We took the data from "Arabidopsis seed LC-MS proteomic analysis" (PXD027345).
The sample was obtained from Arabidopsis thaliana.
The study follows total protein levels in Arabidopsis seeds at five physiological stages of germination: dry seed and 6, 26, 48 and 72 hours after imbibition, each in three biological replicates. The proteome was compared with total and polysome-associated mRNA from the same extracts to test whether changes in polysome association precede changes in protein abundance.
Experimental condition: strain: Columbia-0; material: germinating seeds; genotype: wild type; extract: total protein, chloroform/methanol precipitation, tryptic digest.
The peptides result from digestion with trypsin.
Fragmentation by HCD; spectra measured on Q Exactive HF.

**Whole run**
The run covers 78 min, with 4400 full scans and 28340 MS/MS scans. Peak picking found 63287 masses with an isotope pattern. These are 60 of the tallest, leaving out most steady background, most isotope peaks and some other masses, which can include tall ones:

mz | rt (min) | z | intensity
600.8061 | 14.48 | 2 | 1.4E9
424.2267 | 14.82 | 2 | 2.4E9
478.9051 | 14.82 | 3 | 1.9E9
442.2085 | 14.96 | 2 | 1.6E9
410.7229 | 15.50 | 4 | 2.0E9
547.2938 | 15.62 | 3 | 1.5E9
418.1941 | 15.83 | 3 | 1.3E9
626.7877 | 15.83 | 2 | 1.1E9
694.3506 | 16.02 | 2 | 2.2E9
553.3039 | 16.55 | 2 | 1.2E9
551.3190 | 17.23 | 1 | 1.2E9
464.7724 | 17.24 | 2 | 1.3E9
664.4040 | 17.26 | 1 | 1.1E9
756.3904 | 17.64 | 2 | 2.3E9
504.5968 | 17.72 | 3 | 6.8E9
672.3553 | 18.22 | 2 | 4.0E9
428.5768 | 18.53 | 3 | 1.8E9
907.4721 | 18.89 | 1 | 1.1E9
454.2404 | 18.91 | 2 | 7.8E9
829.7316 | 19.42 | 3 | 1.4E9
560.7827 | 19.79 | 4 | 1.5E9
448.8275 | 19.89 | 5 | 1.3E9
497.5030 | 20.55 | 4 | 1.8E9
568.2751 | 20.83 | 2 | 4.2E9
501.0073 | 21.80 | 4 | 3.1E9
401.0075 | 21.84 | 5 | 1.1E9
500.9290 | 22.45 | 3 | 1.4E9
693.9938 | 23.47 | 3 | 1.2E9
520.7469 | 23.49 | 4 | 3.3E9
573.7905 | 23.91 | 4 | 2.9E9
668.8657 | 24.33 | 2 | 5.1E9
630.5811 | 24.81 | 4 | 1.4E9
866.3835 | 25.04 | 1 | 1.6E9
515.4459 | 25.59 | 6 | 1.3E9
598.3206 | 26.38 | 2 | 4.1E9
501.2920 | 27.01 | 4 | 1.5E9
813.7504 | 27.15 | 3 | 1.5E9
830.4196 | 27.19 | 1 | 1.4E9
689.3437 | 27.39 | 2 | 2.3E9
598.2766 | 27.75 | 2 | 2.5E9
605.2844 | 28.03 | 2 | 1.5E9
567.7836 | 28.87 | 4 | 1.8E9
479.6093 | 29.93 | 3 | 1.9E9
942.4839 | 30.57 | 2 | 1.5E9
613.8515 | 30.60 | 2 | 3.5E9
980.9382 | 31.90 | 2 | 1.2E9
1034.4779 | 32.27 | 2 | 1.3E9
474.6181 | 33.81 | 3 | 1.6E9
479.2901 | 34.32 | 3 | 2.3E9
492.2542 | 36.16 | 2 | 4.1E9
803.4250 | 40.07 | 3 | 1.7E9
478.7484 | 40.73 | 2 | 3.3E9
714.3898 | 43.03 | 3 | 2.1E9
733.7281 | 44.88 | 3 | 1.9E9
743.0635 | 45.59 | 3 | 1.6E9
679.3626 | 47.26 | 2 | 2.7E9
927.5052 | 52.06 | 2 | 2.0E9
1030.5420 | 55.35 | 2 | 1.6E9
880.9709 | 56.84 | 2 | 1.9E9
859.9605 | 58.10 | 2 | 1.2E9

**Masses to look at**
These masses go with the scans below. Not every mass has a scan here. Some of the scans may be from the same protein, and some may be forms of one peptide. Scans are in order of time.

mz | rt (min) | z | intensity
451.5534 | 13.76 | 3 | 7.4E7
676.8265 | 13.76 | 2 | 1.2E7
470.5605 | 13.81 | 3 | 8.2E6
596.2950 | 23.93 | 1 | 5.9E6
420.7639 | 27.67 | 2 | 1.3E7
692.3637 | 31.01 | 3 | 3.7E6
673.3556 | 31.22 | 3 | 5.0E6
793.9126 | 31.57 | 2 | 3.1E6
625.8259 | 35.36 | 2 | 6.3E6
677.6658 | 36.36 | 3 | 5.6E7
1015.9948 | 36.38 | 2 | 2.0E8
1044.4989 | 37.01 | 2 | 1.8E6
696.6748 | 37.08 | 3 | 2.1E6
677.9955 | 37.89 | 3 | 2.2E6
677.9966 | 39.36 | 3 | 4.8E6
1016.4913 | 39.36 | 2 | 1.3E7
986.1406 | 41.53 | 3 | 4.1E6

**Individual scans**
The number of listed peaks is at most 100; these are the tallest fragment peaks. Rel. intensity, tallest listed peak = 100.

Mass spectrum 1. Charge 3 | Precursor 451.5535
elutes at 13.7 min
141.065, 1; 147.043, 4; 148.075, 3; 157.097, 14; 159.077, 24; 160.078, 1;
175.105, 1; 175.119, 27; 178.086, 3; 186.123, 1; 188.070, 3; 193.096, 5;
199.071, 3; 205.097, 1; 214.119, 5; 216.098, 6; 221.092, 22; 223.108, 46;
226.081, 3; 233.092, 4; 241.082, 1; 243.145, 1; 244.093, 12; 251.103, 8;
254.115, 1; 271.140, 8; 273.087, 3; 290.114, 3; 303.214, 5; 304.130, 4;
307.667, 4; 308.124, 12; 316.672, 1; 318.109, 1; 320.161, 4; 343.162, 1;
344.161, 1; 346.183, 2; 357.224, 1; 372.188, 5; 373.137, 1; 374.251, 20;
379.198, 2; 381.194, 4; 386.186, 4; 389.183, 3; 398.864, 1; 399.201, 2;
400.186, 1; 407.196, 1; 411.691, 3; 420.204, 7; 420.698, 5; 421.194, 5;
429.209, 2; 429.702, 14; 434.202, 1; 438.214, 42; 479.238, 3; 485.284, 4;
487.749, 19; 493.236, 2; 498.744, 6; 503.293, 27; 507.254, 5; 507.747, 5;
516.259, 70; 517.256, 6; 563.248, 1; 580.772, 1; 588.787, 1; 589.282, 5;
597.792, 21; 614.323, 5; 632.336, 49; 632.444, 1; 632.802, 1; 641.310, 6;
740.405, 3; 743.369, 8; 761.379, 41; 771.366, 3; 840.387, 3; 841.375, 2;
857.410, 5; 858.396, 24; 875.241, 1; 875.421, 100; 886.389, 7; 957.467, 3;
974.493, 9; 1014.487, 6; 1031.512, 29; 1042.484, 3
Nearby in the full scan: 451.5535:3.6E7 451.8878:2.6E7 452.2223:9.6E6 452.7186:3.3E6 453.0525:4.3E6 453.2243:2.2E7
Rank 1: ASYGVNEEEAKR (confidence 99%)
Protein: 12S seed storage protein CRD (CRD, Q9ZWA9)
Fragment annotation:
b(2)-H2O: 141.065
internal GV: 157.097
b(2): 159.077
b(2) M+1: 160.078
y(1): 175.119
internal VN-CO: 186.123
internal YG-CO: 193.096
internal VN: 214.119
internal NE-CO: 216.098
internal YG: 221.092
internal SY-CO: 223.108
internal NE-H2O: 226.081
internal SY-H2O: 233.092
y(4)-H2O++: 243.145
internal NE: 244.093
internal SY: 251.103
internal GVN: 271.140
internal SYG-H2O: 290.114
y(2): 303.214
b(3)-H2O: 304.130
y(5)-H2O++: 307.667
internal SYG: 308.124
y(5)++: 316.672
internal YGV: 320.161
internal VNE: 343.162
y(3)-NH3: 357.224
y(6)-H2O++: 372.188
internal NEE: 373.137
y(3): 374.251
y(6)++: 381.194
y(10)+++: 398.864
y(10)+++ M+1: 399.201
internal GVNE: 400.186
y(7)-H2O++: 429.209
y(7)-NH3++: 429.702
internal YGVN: 434.202
y(7)++: 438.214
y(8)-NH3++: 479.238
y(4)-H2O: 485.284
y(8)++: 487.749
y(4): 503.293
y(9)-H2O++: 507.254
y(9)-NH3++: 507.747
y(9)++: 516.259
y(10)-H2O++: 588.787
y(10)-NH3++: 589.282
y(10)++: 597.792
y(5)-H2O: 614.323
y(5): 632.336
y(11)++: 641.310
y(6)-H2O: 743.369
y(6): 761.379
y(7)-H2O: 857.410
y(7)-NH3: 858.396
y(7): 875.421
y(8)-NH3: 957.467
y(8): 974.493
y(9)-NH3: 1014.487
y(9): 1031.512

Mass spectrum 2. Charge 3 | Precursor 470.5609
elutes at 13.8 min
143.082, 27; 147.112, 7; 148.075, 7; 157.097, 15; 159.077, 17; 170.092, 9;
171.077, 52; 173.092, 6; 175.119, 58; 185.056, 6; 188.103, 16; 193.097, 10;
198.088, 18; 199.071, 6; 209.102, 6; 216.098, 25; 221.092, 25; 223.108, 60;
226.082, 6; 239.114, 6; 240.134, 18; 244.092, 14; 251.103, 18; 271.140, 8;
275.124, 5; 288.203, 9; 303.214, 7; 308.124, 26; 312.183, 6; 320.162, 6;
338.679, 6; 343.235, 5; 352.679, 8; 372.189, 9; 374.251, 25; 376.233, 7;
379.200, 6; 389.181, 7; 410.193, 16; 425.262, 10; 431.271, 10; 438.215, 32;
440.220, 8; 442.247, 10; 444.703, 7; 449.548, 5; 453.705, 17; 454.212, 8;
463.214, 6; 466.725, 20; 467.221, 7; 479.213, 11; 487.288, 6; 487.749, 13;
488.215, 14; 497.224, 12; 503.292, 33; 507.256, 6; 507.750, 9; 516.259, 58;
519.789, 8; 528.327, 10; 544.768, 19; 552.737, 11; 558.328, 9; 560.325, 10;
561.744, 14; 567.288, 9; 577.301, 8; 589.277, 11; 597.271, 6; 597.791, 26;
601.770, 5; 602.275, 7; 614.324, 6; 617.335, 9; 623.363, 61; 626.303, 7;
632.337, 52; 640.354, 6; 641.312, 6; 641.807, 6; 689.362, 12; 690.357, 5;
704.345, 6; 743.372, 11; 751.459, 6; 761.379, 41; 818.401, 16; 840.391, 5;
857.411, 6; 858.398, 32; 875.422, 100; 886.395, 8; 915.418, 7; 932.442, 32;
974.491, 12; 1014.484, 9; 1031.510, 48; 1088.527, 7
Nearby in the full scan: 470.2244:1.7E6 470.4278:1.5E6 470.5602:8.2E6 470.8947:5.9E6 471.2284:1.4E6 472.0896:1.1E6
Relative to scan 1, this peptide measures about 57.02 Da heavier. The peaks in common include that scan's y(7), y(7)++, y(8), y(8)++, y(9), y(9)++, y(10)++ and y(11)++. Moved by the same mass: scan 1's b(2) to 216.098.
Rank 1: [+57.0215]-ASYGVNEEEAKR (confidence 75%)
Protein: 12S seed storage protein CRD (CRD, Q9ZWA9), if the peptide is right
Fragment annotation:
internal GV: 157.097
y(1): 175.119
a(2): 188.103
internal YG-CO: 193.097
b(2)-H2O: 198.088
b(2): 216.098
internal YG: 221.092
internal SY-CO: 223.108
internal NE-H2O: 226.082
internal NE: 244.092
internal SY: 251.103
internal GVN: 271.140
y(2): 303.214
internal SYG: 308.124
internal YGV: 320.162
y(6)-H2O++: 372.189
y(3): 374.251
y(7)++: 438.215
y(8)++: 487.749
y(4): 503.292
y(9)-H2O++: 507.256
y(9)-NH3++: 507.750
y(9)++: 516.259
y(10)-NH3++: 589.277
y(10)++: 597.791
y(5)-H2O: 614.324
y(5): 632.337
y(11)++: 641.312
y(6)-H2O: 743.372
y(6): 761.379
y(7)-H2O: 857.411
y(7)-NH3: 858.398
y(7): 875.422
y(8): 974.491
y(9)-NH3: 1014.484
y(9): 1031.510

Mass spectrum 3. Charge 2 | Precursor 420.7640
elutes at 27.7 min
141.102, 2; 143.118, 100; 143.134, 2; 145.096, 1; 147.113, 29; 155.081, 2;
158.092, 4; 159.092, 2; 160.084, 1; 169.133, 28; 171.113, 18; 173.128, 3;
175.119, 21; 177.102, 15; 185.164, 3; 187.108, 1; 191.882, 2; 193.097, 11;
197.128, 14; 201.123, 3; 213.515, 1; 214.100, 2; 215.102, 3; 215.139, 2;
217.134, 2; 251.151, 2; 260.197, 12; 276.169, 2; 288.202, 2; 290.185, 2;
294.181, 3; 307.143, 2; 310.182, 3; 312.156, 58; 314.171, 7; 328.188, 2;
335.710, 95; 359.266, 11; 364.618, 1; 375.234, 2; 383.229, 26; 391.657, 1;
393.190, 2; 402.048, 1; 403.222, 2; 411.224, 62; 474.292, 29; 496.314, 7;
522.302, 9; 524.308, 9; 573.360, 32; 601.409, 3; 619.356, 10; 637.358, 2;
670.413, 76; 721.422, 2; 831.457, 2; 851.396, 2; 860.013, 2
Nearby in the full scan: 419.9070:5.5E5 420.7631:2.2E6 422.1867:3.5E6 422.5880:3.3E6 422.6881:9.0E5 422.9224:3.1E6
Rank 1: AVPVDVIK (confidence 99%)
Protein: 12S seed storage protein CRD (CRD, Q9ZWA9)
Fragment annotation:
a(2): 143.118
y(1): 147.113
internal VP-CO: 169.133
b(2): 171.113
internal VD-CO: 187.108
internal VP: 197.128
internal VD: 215.102
y(2): 260.197
internal PVD: 312.156
internal VDV: 314.171
internal DVI: 328.188
y(6)++: 335.710
y(3): 359.266
internal VPVD: 411.224
y(4): 474.292
internal PVDVI: 524.308
y(5): 573.360
y(6): 670.413

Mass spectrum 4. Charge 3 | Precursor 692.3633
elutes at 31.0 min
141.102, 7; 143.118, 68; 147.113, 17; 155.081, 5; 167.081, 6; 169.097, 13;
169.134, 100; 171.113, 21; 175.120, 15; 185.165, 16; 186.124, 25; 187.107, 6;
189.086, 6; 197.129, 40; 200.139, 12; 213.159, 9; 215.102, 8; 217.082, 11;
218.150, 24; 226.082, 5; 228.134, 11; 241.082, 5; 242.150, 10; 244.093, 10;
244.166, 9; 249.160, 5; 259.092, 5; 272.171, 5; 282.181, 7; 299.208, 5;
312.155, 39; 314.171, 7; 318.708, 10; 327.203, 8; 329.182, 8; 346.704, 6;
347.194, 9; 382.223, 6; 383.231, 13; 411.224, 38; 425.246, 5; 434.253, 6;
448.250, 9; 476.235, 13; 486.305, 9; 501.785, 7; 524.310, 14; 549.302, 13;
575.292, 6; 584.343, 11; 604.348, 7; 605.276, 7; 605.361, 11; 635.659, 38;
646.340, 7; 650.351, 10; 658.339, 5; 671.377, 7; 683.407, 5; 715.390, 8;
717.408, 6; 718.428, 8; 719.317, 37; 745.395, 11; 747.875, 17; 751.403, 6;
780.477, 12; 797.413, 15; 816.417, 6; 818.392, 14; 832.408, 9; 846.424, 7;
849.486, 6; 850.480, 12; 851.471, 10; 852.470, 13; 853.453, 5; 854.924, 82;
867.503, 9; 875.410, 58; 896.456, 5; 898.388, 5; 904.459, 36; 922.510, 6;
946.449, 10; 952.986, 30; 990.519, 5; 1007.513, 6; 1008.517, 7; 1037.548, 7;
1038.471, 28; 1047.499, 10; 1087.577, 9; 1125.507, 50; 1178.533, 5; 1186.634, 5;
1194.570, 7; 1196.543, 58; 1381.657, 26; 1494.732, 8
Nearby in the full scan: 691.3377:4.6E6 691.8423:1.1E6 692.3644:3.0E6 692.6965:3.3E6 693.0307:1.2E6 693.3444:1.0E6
Against scan 3, this peptide measures about 1234.55 Da heavier. Shared peaks include scan 3's b(2) and y(1). Moved by the same mass, divided by the ion's charge: that scan's y(2) to 1494.732 (y(13) here), y(6)++ to 952.986 (y(17)++ here).
Rank 1: AVPVDVIK[+57.0215]ASYGVNEEEAK (confidence 90%)
Protein: 12S seed storage protein CRD (CRD, Q9ZWA9)
Fragment annotation:
a(2): 143.118
y(1): 147.113
internal VP-CO: 169.134
b(2): 171.113
internal VI-CO: 185.165
internal VD-CO: 187.107
internal VP: 197.129
y(2)-H2O: 200.139
internal VI: 213.159
internal VD: 215.102
y(2): 218.150
internal NE-H2O: 226.082
internal EE-H2O: 241.082
internal NE: 244.093
internal EE: 259.092
internal IK[+57.0215]: 299.208
internal PVD: 312.155
internal VDV: 314.171
y(3)-H2O: 329.182
y(3): 347.194
internal VPVD: 411.224
y(4): 476.235
internal PVDVI: 524.310
y(5): 605.276
y(17)+++: 635.659
y(6): 719.317
y(13)++: 747.875
y(14)++: 797.413
y(7): 818.392
y(15)++: 854.924
y(8): 875.410
y(16)++: 904.459
y(17)++: 952.986
y(9): 1038.471
y(10): 1125.507
y(11)-H2O: 1178.533
y(11): 1196.543
y(12): 1381.657
y(13): 1494.732

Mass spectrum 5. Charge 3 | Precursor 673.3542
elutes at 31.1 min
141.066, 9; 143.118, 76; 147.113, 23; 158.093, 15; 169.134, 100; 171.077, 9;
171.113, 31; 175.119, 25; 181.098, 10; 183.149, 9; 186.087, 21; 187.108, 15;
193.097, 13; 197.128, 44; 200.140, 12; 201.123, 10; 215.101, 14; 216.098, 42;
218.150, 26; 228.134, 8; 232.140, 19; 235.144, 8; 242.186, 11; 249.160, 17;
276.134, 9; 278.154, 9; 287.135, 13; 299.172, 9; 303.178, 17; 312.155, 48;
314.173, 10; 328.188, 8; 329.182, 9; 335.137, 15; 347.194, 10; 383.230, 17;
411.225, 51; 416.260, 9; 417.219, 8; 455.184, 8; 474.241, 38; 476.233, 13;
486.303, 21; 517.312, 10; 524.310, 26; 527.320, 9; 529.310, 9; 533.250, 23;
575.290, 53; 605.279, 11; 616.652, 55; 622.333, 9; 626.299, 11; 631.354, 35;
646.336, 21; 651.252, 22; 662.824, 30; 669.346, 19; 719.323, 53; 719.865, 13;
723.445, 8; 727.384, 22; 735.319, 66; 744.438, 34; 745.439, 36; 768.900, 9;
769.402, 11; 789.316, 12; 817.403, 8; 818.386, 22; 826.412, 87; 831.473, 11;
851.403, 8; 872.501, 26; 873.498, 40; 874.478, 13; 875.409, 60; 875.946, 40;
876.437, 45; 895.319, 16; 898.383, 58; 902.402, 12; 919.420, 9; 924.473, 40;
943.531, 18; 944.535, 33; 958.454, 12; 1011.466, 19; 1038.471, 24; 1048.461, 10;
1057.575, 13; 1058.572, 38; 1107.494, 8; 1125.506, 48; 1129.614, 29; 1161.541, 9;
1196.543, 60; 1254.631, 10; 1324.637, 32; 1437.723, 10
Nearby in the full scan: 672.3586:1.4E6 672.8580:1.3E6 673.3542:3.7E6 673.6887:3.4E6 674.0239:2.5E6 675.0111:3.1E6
Relative to scan 4, the neutral mass is about 57.03 Da lighter. The peaks in common include scan 4's y(4), y(5), y(6), y(7), y(8), y(9), y(10) and y(11). Shifted by that mass, divided by the ion's charge: that scan's y(12) to 1324.637, y(13) to 1437.723, y(14)++ to 768.900, y(15)++ to 826.412, y(16)++ to 875.946.
Rank 1: AVPVDVIKASYGVNEEEAK (confidence 99%)
Protein: 12S seed storage protein CRD (CRD, Q9ZWA9)
Fragment annotation:
a(2): 143.118
y(1): 147.113
b(2): 171.113
y(2)-H2O: 200.140
y(2)-NH3: 201.123
y(2): 218.150
internal PVD: 312.155
internal VDV: 314.173
internal DVI: 328.188
y(3)-H2O: 329.182
y(3): 347.194
internal VPVD: 411.225
y(4): 476.233
internal PVDVI: 524.310
y(5): 605.279
y(17)+++: 616.652
y(12)++: 662.824
y(6): 719.323
y(14)++: 768.900
y(14)++ M+1: 769.402
y(15)-H2O++: 817.403
y(7): 818.386
y(15)++: 826.412
y(8): 875.409
y(16)++: 875.946
y(17)++: 924.473
y(9): 1038.471
y(10)-H2O: 1107.494
y(10): 1125.506
y(11): 1196.543
y(12): 1324.637
y(13): 1437.723
Probably co-isolated: TNANAQINTLAGR (2+), giving y(1) 175.119, b(2) 216.098, y(2) 232.140, b(3) 287.135, y(3) 303.178, y(4) 416.260, y(5) 517.312, y(6) 631.354, y(7) 744.438, y(8) 872.501, y(9) 943.531, y(10) 1057.575

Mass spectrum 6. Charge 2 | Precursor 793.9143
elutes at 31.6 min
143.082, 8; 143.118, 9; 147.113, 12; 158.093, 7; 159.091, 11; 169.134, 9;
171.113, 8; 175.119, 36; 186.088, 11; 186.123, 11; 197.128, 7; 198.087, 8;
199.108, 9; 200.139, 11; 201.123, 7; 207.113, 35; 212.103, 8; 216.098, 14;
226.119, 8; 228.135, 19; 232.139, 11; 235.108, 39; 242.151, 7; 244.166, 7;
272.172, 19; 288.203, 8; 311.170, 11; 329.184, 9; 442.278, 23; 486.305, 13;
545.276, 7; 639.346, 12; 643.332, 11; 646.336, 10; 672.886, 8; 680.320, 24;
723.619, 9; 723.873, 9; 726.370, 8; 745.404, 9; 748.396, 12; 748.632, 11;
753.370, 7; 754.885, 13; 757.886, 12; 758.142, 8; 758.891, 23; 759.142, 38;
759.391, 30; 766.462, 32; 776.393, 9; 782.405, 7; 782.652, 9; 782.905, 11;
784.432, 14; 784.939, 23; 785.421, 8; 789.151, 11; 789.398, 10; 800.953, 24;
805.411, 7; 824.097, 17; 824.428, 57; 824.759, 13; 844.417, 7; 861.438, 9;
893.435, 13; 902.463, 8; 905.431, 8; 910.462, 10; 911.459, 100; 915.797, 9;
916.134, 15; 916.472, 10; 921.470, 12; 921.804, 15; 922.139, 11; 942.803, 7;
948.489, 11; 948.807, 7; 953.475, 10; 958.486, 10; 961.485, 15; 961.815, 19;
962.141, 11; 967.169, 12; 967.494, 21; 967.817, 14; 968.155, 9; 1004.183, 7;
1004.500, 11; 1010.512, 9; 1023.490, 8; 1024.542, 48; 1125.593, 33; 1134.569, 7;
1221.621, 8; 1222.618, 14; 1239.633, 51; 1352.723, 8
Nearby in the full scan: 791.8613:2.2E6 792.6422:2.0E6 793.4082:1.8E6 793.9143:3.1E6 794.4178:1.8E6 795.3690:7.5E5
Rank 1: AYINTLSGQTSYLR (confidence 99%)
Protein: 12S seed storage protein CRD (CRD, Q9ZWA9)
Fragment annotation:
y(1)-NH3: 158.093
y(1): 175.119
a(2): 207.113
b(2): 235.108
y(2): 288.203
internal INT-H2O: 311.170
internal INT: 329.184
b(5)-H2O: 545.276
y(5): 639.346
y(7): 824.428
y(8): 911.459
y(9): 1024.542
y(10): 1125.593
y(11)-H2O: 1221.621
y(11)-NH3: 1222.618
y(11): 1239.633
y(12): 1352.723

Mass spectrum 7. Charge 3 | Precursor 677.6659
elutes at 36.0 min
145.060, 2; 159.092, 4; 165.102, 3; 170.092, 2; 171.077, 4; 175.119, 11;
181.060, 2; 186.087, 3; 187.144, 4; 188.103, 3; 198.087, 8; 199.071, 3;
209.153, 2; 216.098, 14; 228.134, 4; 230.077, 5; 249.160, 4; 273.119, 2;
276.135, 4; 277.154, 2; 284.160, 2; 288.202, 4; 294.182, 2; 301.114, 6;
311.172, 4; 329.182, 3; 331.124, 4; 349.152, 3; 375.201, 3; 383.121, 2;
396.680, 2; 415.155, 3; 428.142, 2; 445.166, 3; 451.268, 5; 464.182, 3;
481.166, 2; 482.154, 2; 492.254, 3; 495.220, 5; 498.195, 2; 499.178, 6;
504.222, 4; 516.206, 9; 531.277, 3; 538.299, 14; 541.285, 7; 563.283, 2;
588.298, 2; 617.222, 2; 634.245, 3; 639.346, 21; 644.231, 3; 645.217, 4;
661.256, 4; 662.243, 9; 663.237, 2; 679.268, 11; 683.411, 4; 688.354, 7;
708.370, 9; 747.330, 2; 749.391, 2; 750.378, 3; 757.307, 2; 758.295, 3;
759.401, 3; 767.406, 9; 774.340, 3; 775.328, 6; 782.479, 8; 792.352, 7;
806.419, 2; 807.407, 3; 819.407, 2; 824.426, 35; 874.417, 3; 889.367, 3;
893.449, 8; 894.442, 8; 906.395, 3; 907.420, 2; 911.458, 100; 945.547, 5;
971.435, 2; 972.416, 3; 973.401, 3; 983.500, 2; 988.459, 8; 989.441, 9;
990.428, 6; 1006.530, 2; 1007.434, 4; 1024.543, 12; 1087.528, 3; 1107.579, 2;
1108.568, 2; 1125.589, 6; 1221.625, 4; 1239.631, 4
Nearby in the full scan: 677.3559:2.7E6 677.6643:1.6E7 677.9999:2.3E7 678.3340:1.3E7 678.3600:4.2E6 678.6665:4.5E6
Against scan 6, the neutral mass is about 444.16 Da heavier. Recurring here: that scan's y(1), y(2), y(5), y(7), y(8), y(9), y(10) and y(11). Moved by the same mass: scan 6's b(2) to 679.268 (b(6) here).
Rank 1: TNDNAYINTLSGQTSYLR (confidence 99%)
Protein: 12S seed storage protein CRD (CRD, Q9ZWA9)
Fragment annotation:
internal SG: 145.060
y(1): 175.119
internal NA: 186.087
a(2): 188.103
b(2)-H2O: 198.087
b(2)-NH3: 199.071
b(2): 216.098
internal IN: 228.134
internal ND: 230.077
internal YI-CO: 249.160
internal SGQ: 273.119
internal YI: 277.154
y(2): 288.202
internal DNA: 301.114
y(5)-H2O++: 311.172
internal INT: 329.182
b(3): 331.124
internal NAY: 349.152
y(6)-H2O++: 375.201
internal NDNA: 415.155
b(4)-NH3: 428.142
b(4): 445.166
y(3): 451.268
b(5)-H2O: 498.195
b(5)-NH3: 499.178
b(5): 516.206
y(4): 538.299
y(5): 639.346
b(6)-H2O: 661.256
b(6)-NH3: 662.243
b(6): 679.268
y(6)-H2O: 749.391
y(6)-NH3: 750.378
y(6): 767.406
b(7)-H2O: 774.340
b(7)-NH3: 775.328
b(7): 792.352
y(7)-H2O: 806.419
y(7)-NH3: 807.407
y(7): 824.426
b(8)-NH3: 889.367
y(8)-H2O: 893.449
b(8): 906.395
y(8): 911.458
b(9)-H2O: 989.441
y(9)-H2O: 1006.530
b(9): 1007.434
y(9): 1024.543
y(10)-H2O: 1107.579
y(10)-NH3: 1108.568
y(10): 1125.589
y(11)-H2O: 1221.625
y(11): 1239.631

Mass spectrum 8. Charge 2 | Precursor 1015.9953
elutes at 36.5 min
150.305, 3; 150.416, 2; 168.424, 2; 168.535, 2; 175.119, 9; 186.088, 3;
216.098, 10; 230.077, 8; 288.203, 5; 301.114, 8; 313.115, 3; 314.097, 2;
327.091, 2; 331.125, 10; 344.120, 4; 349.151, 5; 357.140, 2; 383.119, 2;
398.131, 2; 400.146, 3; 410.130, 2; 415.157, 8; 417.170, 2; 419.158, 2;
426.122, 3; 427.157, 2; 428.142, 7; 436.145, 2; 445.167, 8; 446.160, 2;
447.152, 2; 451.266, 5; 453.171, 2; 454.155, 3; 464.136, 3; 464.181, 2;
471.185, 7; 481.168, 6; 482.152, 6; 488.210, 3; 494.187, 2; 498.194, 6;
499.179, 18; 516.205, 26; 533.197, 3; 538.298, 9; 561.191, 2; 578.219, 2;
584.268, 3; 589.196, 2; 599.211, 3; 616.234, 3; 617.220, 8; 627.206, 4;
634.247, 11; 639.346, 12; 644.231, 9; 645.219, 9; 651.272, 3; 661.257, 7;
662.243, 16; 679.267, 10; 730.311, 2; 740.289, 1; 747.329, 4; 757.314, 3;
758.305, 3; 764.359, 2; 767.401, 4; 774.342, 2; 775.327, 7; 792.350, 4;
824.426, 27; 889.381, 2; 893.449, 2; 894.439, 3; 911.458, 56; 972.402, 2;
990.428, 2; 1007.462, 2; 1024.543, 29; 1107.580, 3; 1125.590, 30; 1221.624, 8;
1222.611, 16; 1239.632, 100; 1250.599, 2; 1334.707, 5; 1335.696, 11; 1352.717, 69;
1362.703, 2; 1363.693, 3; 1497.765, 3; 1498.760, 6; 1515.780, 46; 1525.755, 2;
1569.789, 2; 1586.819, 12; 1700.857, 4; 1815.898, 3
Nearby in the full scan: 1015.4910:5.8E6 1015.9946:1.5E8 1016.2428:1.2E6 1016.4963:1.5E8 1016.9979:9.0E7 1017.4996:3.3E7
The same neutral mass as scan 7, in a different charge state and at about the same time. The peaks in common include scan 7's y(4), y(5), y(6), y(7), y(8), y(9), y(10) and y(11).
Rank 1: TNDNAYINTLSGQTSYLR (confidence 98%)
Protein: 12S seed storage protein CRD (CRD, Q9ZWA9)
Fragment annotation:
y(1): 175.119
internal NA: 186.088
b(2): 216.098
internal ND: 230.077
y(2): 288.203
internal DNA: 301.114
b(3)-H2O: 313.115
b(3)-NH3: 314.097
b(3): 331.125
internal NDN: 344.120
internal NAY: 349.151
internal NDNA: 415.157
a(4): 417.170
b(4)-H2O: 427.157
b(4)-NH3: 428.142
b(4): 445.167
y(3): 451.266
internal DNAY: 464.181
a(5): 488.210
b(5)-H2O: 498.194
b(5)-NH3: 499.179
b(5): 516.205
y(4): 538.298
y(5): 639.346
a(6): 651.272
b(6)-H2O: 661.257
b(6)-NH3: 662.243
b(6): 679.267
a(7): 764.359
y(6): 767.401
b(7)-H2O: 774.342
b(7)-NH3: 775.327
b(7): 792.350
y(7): 824.426
y(8)-H2O: 893.449
y(8)-NH3: 894.439
y(8): 911.458
y(9): 1024.543
y(10)-H2O: 1107.580
y(10): 1125.590
y(11)-H2O: 1221.624
y(11)-NH3: 1222.611
y(11): 1239.632
y(12)-H2O: 1334.707
y(12)-NH3: 1335.696
y(12): 1352.717
y(13)-H2O: 1497.765
y(13)-NH3: 1498.760
y(13): 1515.780
y(14)-NH3: 1569.789
y(14): 1586.819
y(15): 1700.857
y(16): 1815.898

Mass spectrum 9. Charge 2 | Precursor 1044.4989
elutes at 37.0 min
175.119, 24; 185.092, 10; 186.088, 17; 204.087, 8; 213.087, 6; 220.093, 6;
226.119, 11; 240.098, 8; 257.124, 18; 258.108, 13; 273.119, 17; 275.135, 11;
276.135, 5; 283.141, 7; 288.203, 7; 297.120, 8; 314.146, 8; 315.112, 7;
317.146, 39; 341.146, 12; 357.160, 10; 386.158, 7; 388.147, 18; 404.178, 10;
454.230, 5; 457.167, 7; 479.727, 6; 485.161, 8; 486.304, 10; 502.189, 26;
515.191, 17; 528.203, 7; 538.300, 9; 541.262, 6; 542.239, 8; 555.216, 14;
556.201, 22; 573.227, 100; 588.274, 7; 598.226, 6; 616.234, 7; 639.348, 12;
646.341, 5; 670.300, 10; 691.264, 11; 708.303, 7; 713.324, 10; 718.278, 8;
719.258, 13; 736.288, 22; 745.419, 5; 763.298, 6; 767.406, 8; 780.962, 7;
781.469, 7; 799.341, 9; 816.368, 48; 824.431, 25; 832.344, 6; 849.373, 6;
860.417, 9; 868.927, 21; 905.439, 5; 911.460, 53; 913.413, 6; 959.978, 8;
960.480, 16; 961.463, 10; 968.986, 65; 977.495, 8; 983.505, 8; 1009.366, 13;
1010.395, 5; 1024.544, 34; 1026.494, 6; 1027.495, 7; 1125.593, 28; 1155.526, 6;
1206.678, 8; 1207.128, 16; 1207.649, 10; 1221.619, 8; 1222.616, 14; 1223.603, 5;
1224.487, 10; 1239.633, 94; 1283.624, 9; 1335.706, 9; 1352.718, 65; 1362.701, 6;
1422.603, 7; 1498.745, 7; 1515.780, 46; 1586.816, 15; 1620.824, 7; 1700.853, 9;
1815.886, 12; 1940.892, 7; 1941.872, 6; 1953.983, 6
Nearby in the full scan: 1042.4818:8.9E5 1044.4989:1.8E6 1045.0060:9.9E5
Rank 1: no peptide assigned

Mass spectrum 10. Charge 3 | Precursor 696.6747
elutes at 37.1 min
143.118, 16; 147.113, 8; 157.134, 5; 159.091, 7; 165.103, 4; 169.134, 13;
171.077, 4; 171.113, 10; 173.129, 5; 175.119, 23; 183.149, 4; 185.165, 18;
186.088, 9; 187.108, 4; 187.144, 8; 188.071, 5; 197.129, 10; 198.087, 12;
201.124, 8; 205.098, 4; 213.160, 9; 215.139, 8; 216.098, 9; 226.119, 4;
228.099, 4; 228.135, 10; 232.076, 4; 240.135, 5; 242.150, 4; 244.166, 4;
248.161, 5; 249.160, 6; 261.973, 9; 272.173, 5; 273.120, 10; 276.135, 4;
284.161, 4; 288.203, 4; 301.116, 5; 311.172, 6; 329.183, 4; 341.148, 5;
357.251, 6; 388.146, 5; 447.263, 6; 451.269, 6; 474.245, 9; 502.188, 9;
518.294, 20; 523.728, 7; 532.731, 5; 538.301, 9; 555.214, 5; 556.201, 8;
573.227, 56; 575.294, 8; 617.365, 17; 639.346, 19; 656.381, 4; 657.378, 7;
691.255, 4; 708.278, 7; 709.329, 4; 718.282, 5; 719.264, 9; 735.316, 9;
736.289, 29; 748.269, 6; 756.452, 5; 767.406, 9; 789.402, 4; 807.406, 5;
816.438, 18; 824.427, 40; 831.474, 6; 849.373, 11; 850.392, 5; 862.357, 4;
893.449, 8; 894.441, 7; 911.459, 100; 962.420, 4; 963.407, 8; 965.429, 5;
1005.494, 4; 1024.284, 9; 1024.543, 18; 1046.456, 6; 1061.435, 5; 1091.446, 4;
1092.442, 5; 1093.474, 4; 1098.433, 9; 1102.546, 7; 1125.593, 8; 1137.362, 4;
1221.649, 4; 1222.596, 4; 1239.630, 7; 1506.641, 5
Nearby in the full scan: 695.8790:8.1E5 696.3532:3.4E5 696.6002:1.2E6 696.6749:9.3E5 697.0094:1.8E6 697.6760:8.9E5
Rank 1: [+57.0215]-TNDNAYINTLSGQTSYLR (confidence 35%); alternatively TND[+57.0215]NAYINTLSGQTSYLR (confidence 30%)
The peaks do not settle the modification site.
Protein: 12S seed storage protein CRD (CRD, Q9ZWA9), if the peptide is right
Fragment annotation (best match):
internal LS-CO: 173.129
y(1): 175.119
internal NA: 186.088
internal TL-CO: 187.144
internal TL-H2O: 197.129
internal NT-H2O: 198.087
internal LS: 201.124
internal TL: 215.139
internal NT: 216.098
internal IN: 228.135
b(2): 273.120
y(2): 288.203
internal DNA: 301.116
y(5)-H2O++: 311.172
internal INT: 329.183
b(3): 388.146
y(3): 451.269
b(4): 502.188
y(4): 538.301
b(5)-H2O: 555.214
b(5)-NH3: 556.201
b(5): 573.227
y(5): 639.346
b(6)-H2O: 718.282
b(6)-NH3: 719.264
b(6): 736.289
y(6): 767.406
y(7)-NH3: 807.406
y(7): 824.427
b(7): 849.373
y(8)-H2O: 893.449
y(8)-NH3: 894.441
y(8): 911.459
y(9): 1024.543
b(9)-H2O: 1046.456
y(10): 1125.593
y(11): 1239.630

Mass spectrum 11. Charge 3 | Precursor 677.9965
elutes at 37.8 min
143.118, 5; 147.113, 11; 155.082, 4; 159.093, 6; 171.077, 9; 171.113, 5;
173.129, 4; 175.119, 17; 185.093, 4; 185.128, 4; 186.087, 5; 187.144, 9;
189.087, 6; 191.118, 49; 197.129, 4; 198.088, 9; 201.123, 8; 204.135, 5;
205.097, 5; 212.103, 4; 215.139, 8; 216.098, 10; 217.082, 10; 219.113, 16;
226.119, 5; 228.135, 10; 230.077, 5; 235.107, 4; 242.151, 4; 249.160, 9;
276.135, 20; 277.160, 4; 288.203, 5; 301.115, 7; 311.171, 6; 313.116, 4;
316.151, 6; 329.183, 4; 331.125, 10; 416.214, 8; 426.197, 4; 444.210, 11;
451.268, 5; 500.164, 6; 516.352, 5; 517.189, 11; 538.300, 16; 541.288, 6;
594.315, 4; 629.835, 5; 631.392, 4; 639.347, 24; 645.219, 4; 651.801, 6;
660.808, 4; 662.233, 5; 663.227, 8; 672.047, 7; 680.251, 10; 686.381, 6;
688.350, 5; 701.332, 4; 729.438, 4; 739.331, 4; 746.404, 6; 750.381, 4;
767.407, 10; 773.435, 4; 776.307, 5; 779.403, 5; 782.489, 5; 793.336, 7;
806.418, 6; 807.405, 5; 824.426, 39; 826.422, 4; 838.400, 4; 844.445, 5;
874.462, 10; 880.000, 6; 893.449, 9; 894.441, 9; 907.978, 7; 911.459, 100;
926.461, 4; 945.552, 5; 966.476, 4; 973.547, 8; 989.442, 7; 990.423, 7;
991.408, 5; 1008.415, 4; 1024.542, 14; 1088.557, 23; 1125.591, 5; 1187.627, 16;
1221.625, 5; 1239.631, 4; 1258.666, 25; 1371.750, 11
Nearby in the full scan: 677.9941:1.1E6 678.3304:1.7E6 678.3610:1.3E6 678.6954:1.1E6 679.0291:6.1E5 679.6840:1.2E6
Against scan 8, the neutral mass is about 0.99 Da heavier. Shared peaks include scan 8's y(4), y(5), y(6), y(7), y(8), y(9), y(10) and y(11). Shifted by that mass: scan 8's b(5) to 517.189, b(6) to 680.251, b(7) to 793.336.
Rank 1: TNDN[+0.9840]AYINTLSGQTSYLR (confidence 90%)
Protein: 12S seed storage protein CRD (CRD, Q9ZWA9)
Fragment annotation:
internal TS-H2O: 171.077
internal LS-CO: 173.129
y(1): 175.119
internal GQ: 186.087
internal TL-CO: 187.144
internal TS: 189.087
internal TL-H2O: 197.129
b(2)-H2O: 198.088
internal LS: 201.123
internal TL: 215.139
b(2): 216.098
internal IN: 228.135
internal ND: 230.077
internal AY: 235.107
y(2): 288.203
y(5)-H2O++: 311.171
b(3)-H2O: 313.116
internal INT: 329.183
b(3): 331.125
internal NTLS: 416.214
y(3): 451.268
b(5)-NH3: 500.164
b(5): 517.189
y(4): 538.300
y(5): 639.347
b(6)-NH3: 663.227
b(6): 680.251
y(6)-NH3: 750.381
y(6): 767.407
b(7)-NH3: 776.307
b(7): 793.336
y(7)-H2O: 806.418
y(7)-NH3: 807.405
y(7): 824.426
y(8)-H2O: 893.449
y(8)-NH3: 894.441
y(8): 911.459
b(9)-H2O: 990.423
b(9)-NH3: 991.408
y(9): 1024.542
y(10): 1125.591
y(11)-H2O: 1221.625
y(11): 1239.631

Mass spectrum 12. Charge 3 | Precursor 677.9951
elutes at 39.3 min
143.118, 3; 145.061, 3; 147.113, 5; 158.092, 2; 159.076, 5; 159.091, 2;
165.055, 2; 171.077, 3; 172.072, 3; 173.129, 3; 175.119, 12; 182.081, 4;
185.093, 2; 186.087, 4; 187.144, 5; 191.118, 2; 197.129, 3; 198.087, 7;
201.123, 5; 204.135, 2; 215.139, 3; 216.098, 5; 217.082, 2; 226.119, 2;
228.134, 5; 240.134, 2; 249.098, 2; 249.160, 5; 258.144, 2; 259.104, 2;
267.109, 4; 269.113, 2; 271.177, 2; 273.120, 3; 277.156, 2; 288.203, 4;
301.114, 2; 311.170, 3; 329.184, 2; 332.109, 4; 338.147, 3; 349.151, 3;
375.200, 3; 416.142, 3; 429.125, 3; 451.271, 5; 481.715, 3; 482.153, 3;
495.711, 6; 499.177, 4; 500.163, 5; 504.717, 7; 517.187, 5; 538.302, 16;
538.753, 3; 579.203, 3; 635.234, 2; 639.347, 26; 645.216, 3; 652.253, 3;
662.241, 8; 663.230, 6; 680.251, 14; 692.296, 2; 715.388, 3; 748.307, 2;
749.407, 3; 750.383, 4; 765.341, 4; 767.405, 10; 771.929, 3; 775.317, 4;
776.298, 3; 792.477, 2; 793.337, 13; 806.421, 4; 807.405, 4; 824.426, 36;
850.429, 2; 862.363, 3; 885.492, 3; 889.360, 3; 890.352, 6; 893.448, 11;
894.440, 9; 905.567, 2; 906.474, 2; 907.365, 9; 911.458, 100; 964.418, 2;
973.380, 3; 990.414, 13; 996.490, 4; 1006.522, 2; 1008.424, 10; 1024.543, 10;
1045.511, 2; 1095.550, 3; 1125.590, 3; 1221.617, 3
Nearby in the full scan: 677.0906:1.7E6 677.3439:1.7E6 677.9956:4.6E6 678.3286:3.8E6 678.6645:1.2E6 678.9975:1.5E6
Same precursor as scan 11. A modification may sit on another residue here, which would move the fragments between the two sites. Recurring here: that scan's y(3), y(4), y(5), y(6), y(7), y(8), y(9) and y(10).
Rank 1: TN[+0.9840]DNAYINTLSGQTSYLR (confidence 85%); alternatively TNDN[+0.9840]AYINTLSGQTSYLR (confidence 5%)
The peaks do not settle the modification site.
Protein: 12S seed storage protein CRD (CRD, Q9ZWA9)
Fragment annotation (best match):
internal SG: 145.061
y(1)-NH3: 158.092
internal LS-CO: 173.129
y(1): 175.119
internal NA: 186.087
internal TL-CO: 187.144
internal TL-H2O: 197.129
internal NT-H2O: 198.087
internal LS: 201.123
internal TL: 215.139
internal NT: 216.098
b(2): 217.082
internal IN: 228.134
internal LSG-H2O: 240.134
internal YI-CO: 249.160
internal LSG: 258.144
y(2)-NH3: 271.177
internal SGQ: 273.120
internal YI: 277.156
y(2): 288.203
internal DNA: 301.114
y(5)-H2O++: 311.170
internal INT: 329.184
b(3): 332.109
internal NAY: 349.151
y(6)-H2O++: 375.200
internal N[+0.9840]DNA: 416.142
b(4)-NH3: 429.125
y(3): 451.271
b(5)-H2O: 499.177
b(5)-NH3: 500.163
b(5): 517.187
y(4): 538.302
y(5): 639.347
b(6)-H2O: 662.241
b(6)-NH3: 663.230
b(6): 680.251
y(6)-NH3: 750.383
a(7): 765.341
y(6): 767.405
b(7): 793.337
y(7)-H2O: 806.421
y(7)-NH3: 807.405
y(7): 824.426
b(8)-NH3: 890.352
y(8)-H2O: 893.448
y(8)-NH3: 894.440
y(8): 911.458
b(9)-H2O: 990.414
b(9): 1008.424
y(9): 1024.543
y(10): 1125.590
y(11)-H2O: 1221.617

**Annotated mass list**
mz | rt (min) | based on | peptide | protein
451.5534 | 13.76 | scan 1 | ASYGVNEEEAKR | CRD
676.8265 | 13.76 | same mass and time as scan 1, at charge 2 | ASYGVNEEEAKR | CRD
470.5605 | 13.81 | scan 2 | [+57.0215]-ASYGVNEEEAKR (uncertain) | CRD, if the peptide is right
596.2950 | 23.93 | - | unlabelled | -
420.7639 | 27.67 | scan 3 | AVPVDVIK | CRD
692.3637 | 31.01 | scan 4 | AVPVDVIK[+57.0215]ASYGVNEEEAK | CRD
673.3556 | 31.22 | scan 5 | AVPVDVIKASYGVNEEEAK | CRD
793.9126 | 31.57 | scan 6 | AYINTLSGQTSYLR | CRD
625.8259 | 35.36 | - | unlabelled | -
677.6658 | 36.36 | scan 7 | TNDNAYINTLSGQTSYLR | CRD
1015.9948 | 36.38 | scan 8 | TNDNAYINTLSGQTSYLR | CRD
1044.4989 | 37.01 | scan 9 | unlabelled | -
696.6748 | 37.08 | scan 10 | [+57.0215]-TNDNAYINTLSGQTSYLR (only a guess) | CRD, if the peptide is right
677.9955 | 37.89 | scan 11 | TNDN[+0.9840]AYINTLSGQTSYLR | CRD
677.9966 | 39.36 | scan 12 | TN[+0.9840]DNAYINTLSGQTSYLR (site uncertain) | CRD
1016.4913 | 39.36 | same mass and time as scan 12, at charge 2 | TN[+0.9840]DNAYINTLSGQTSYLR (site uncertain) | CRD
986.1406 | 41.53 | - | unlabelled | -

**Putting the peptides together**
- Scans 1, 3, 4, 5, 6, 7, 8, 11 and 12: 5 peptides of 12S seed storage protein CRD (CRD, Q9ZWA9). These scans cover residues 396-433 of its 451 residues. Scans 2 and 10 may belong here too.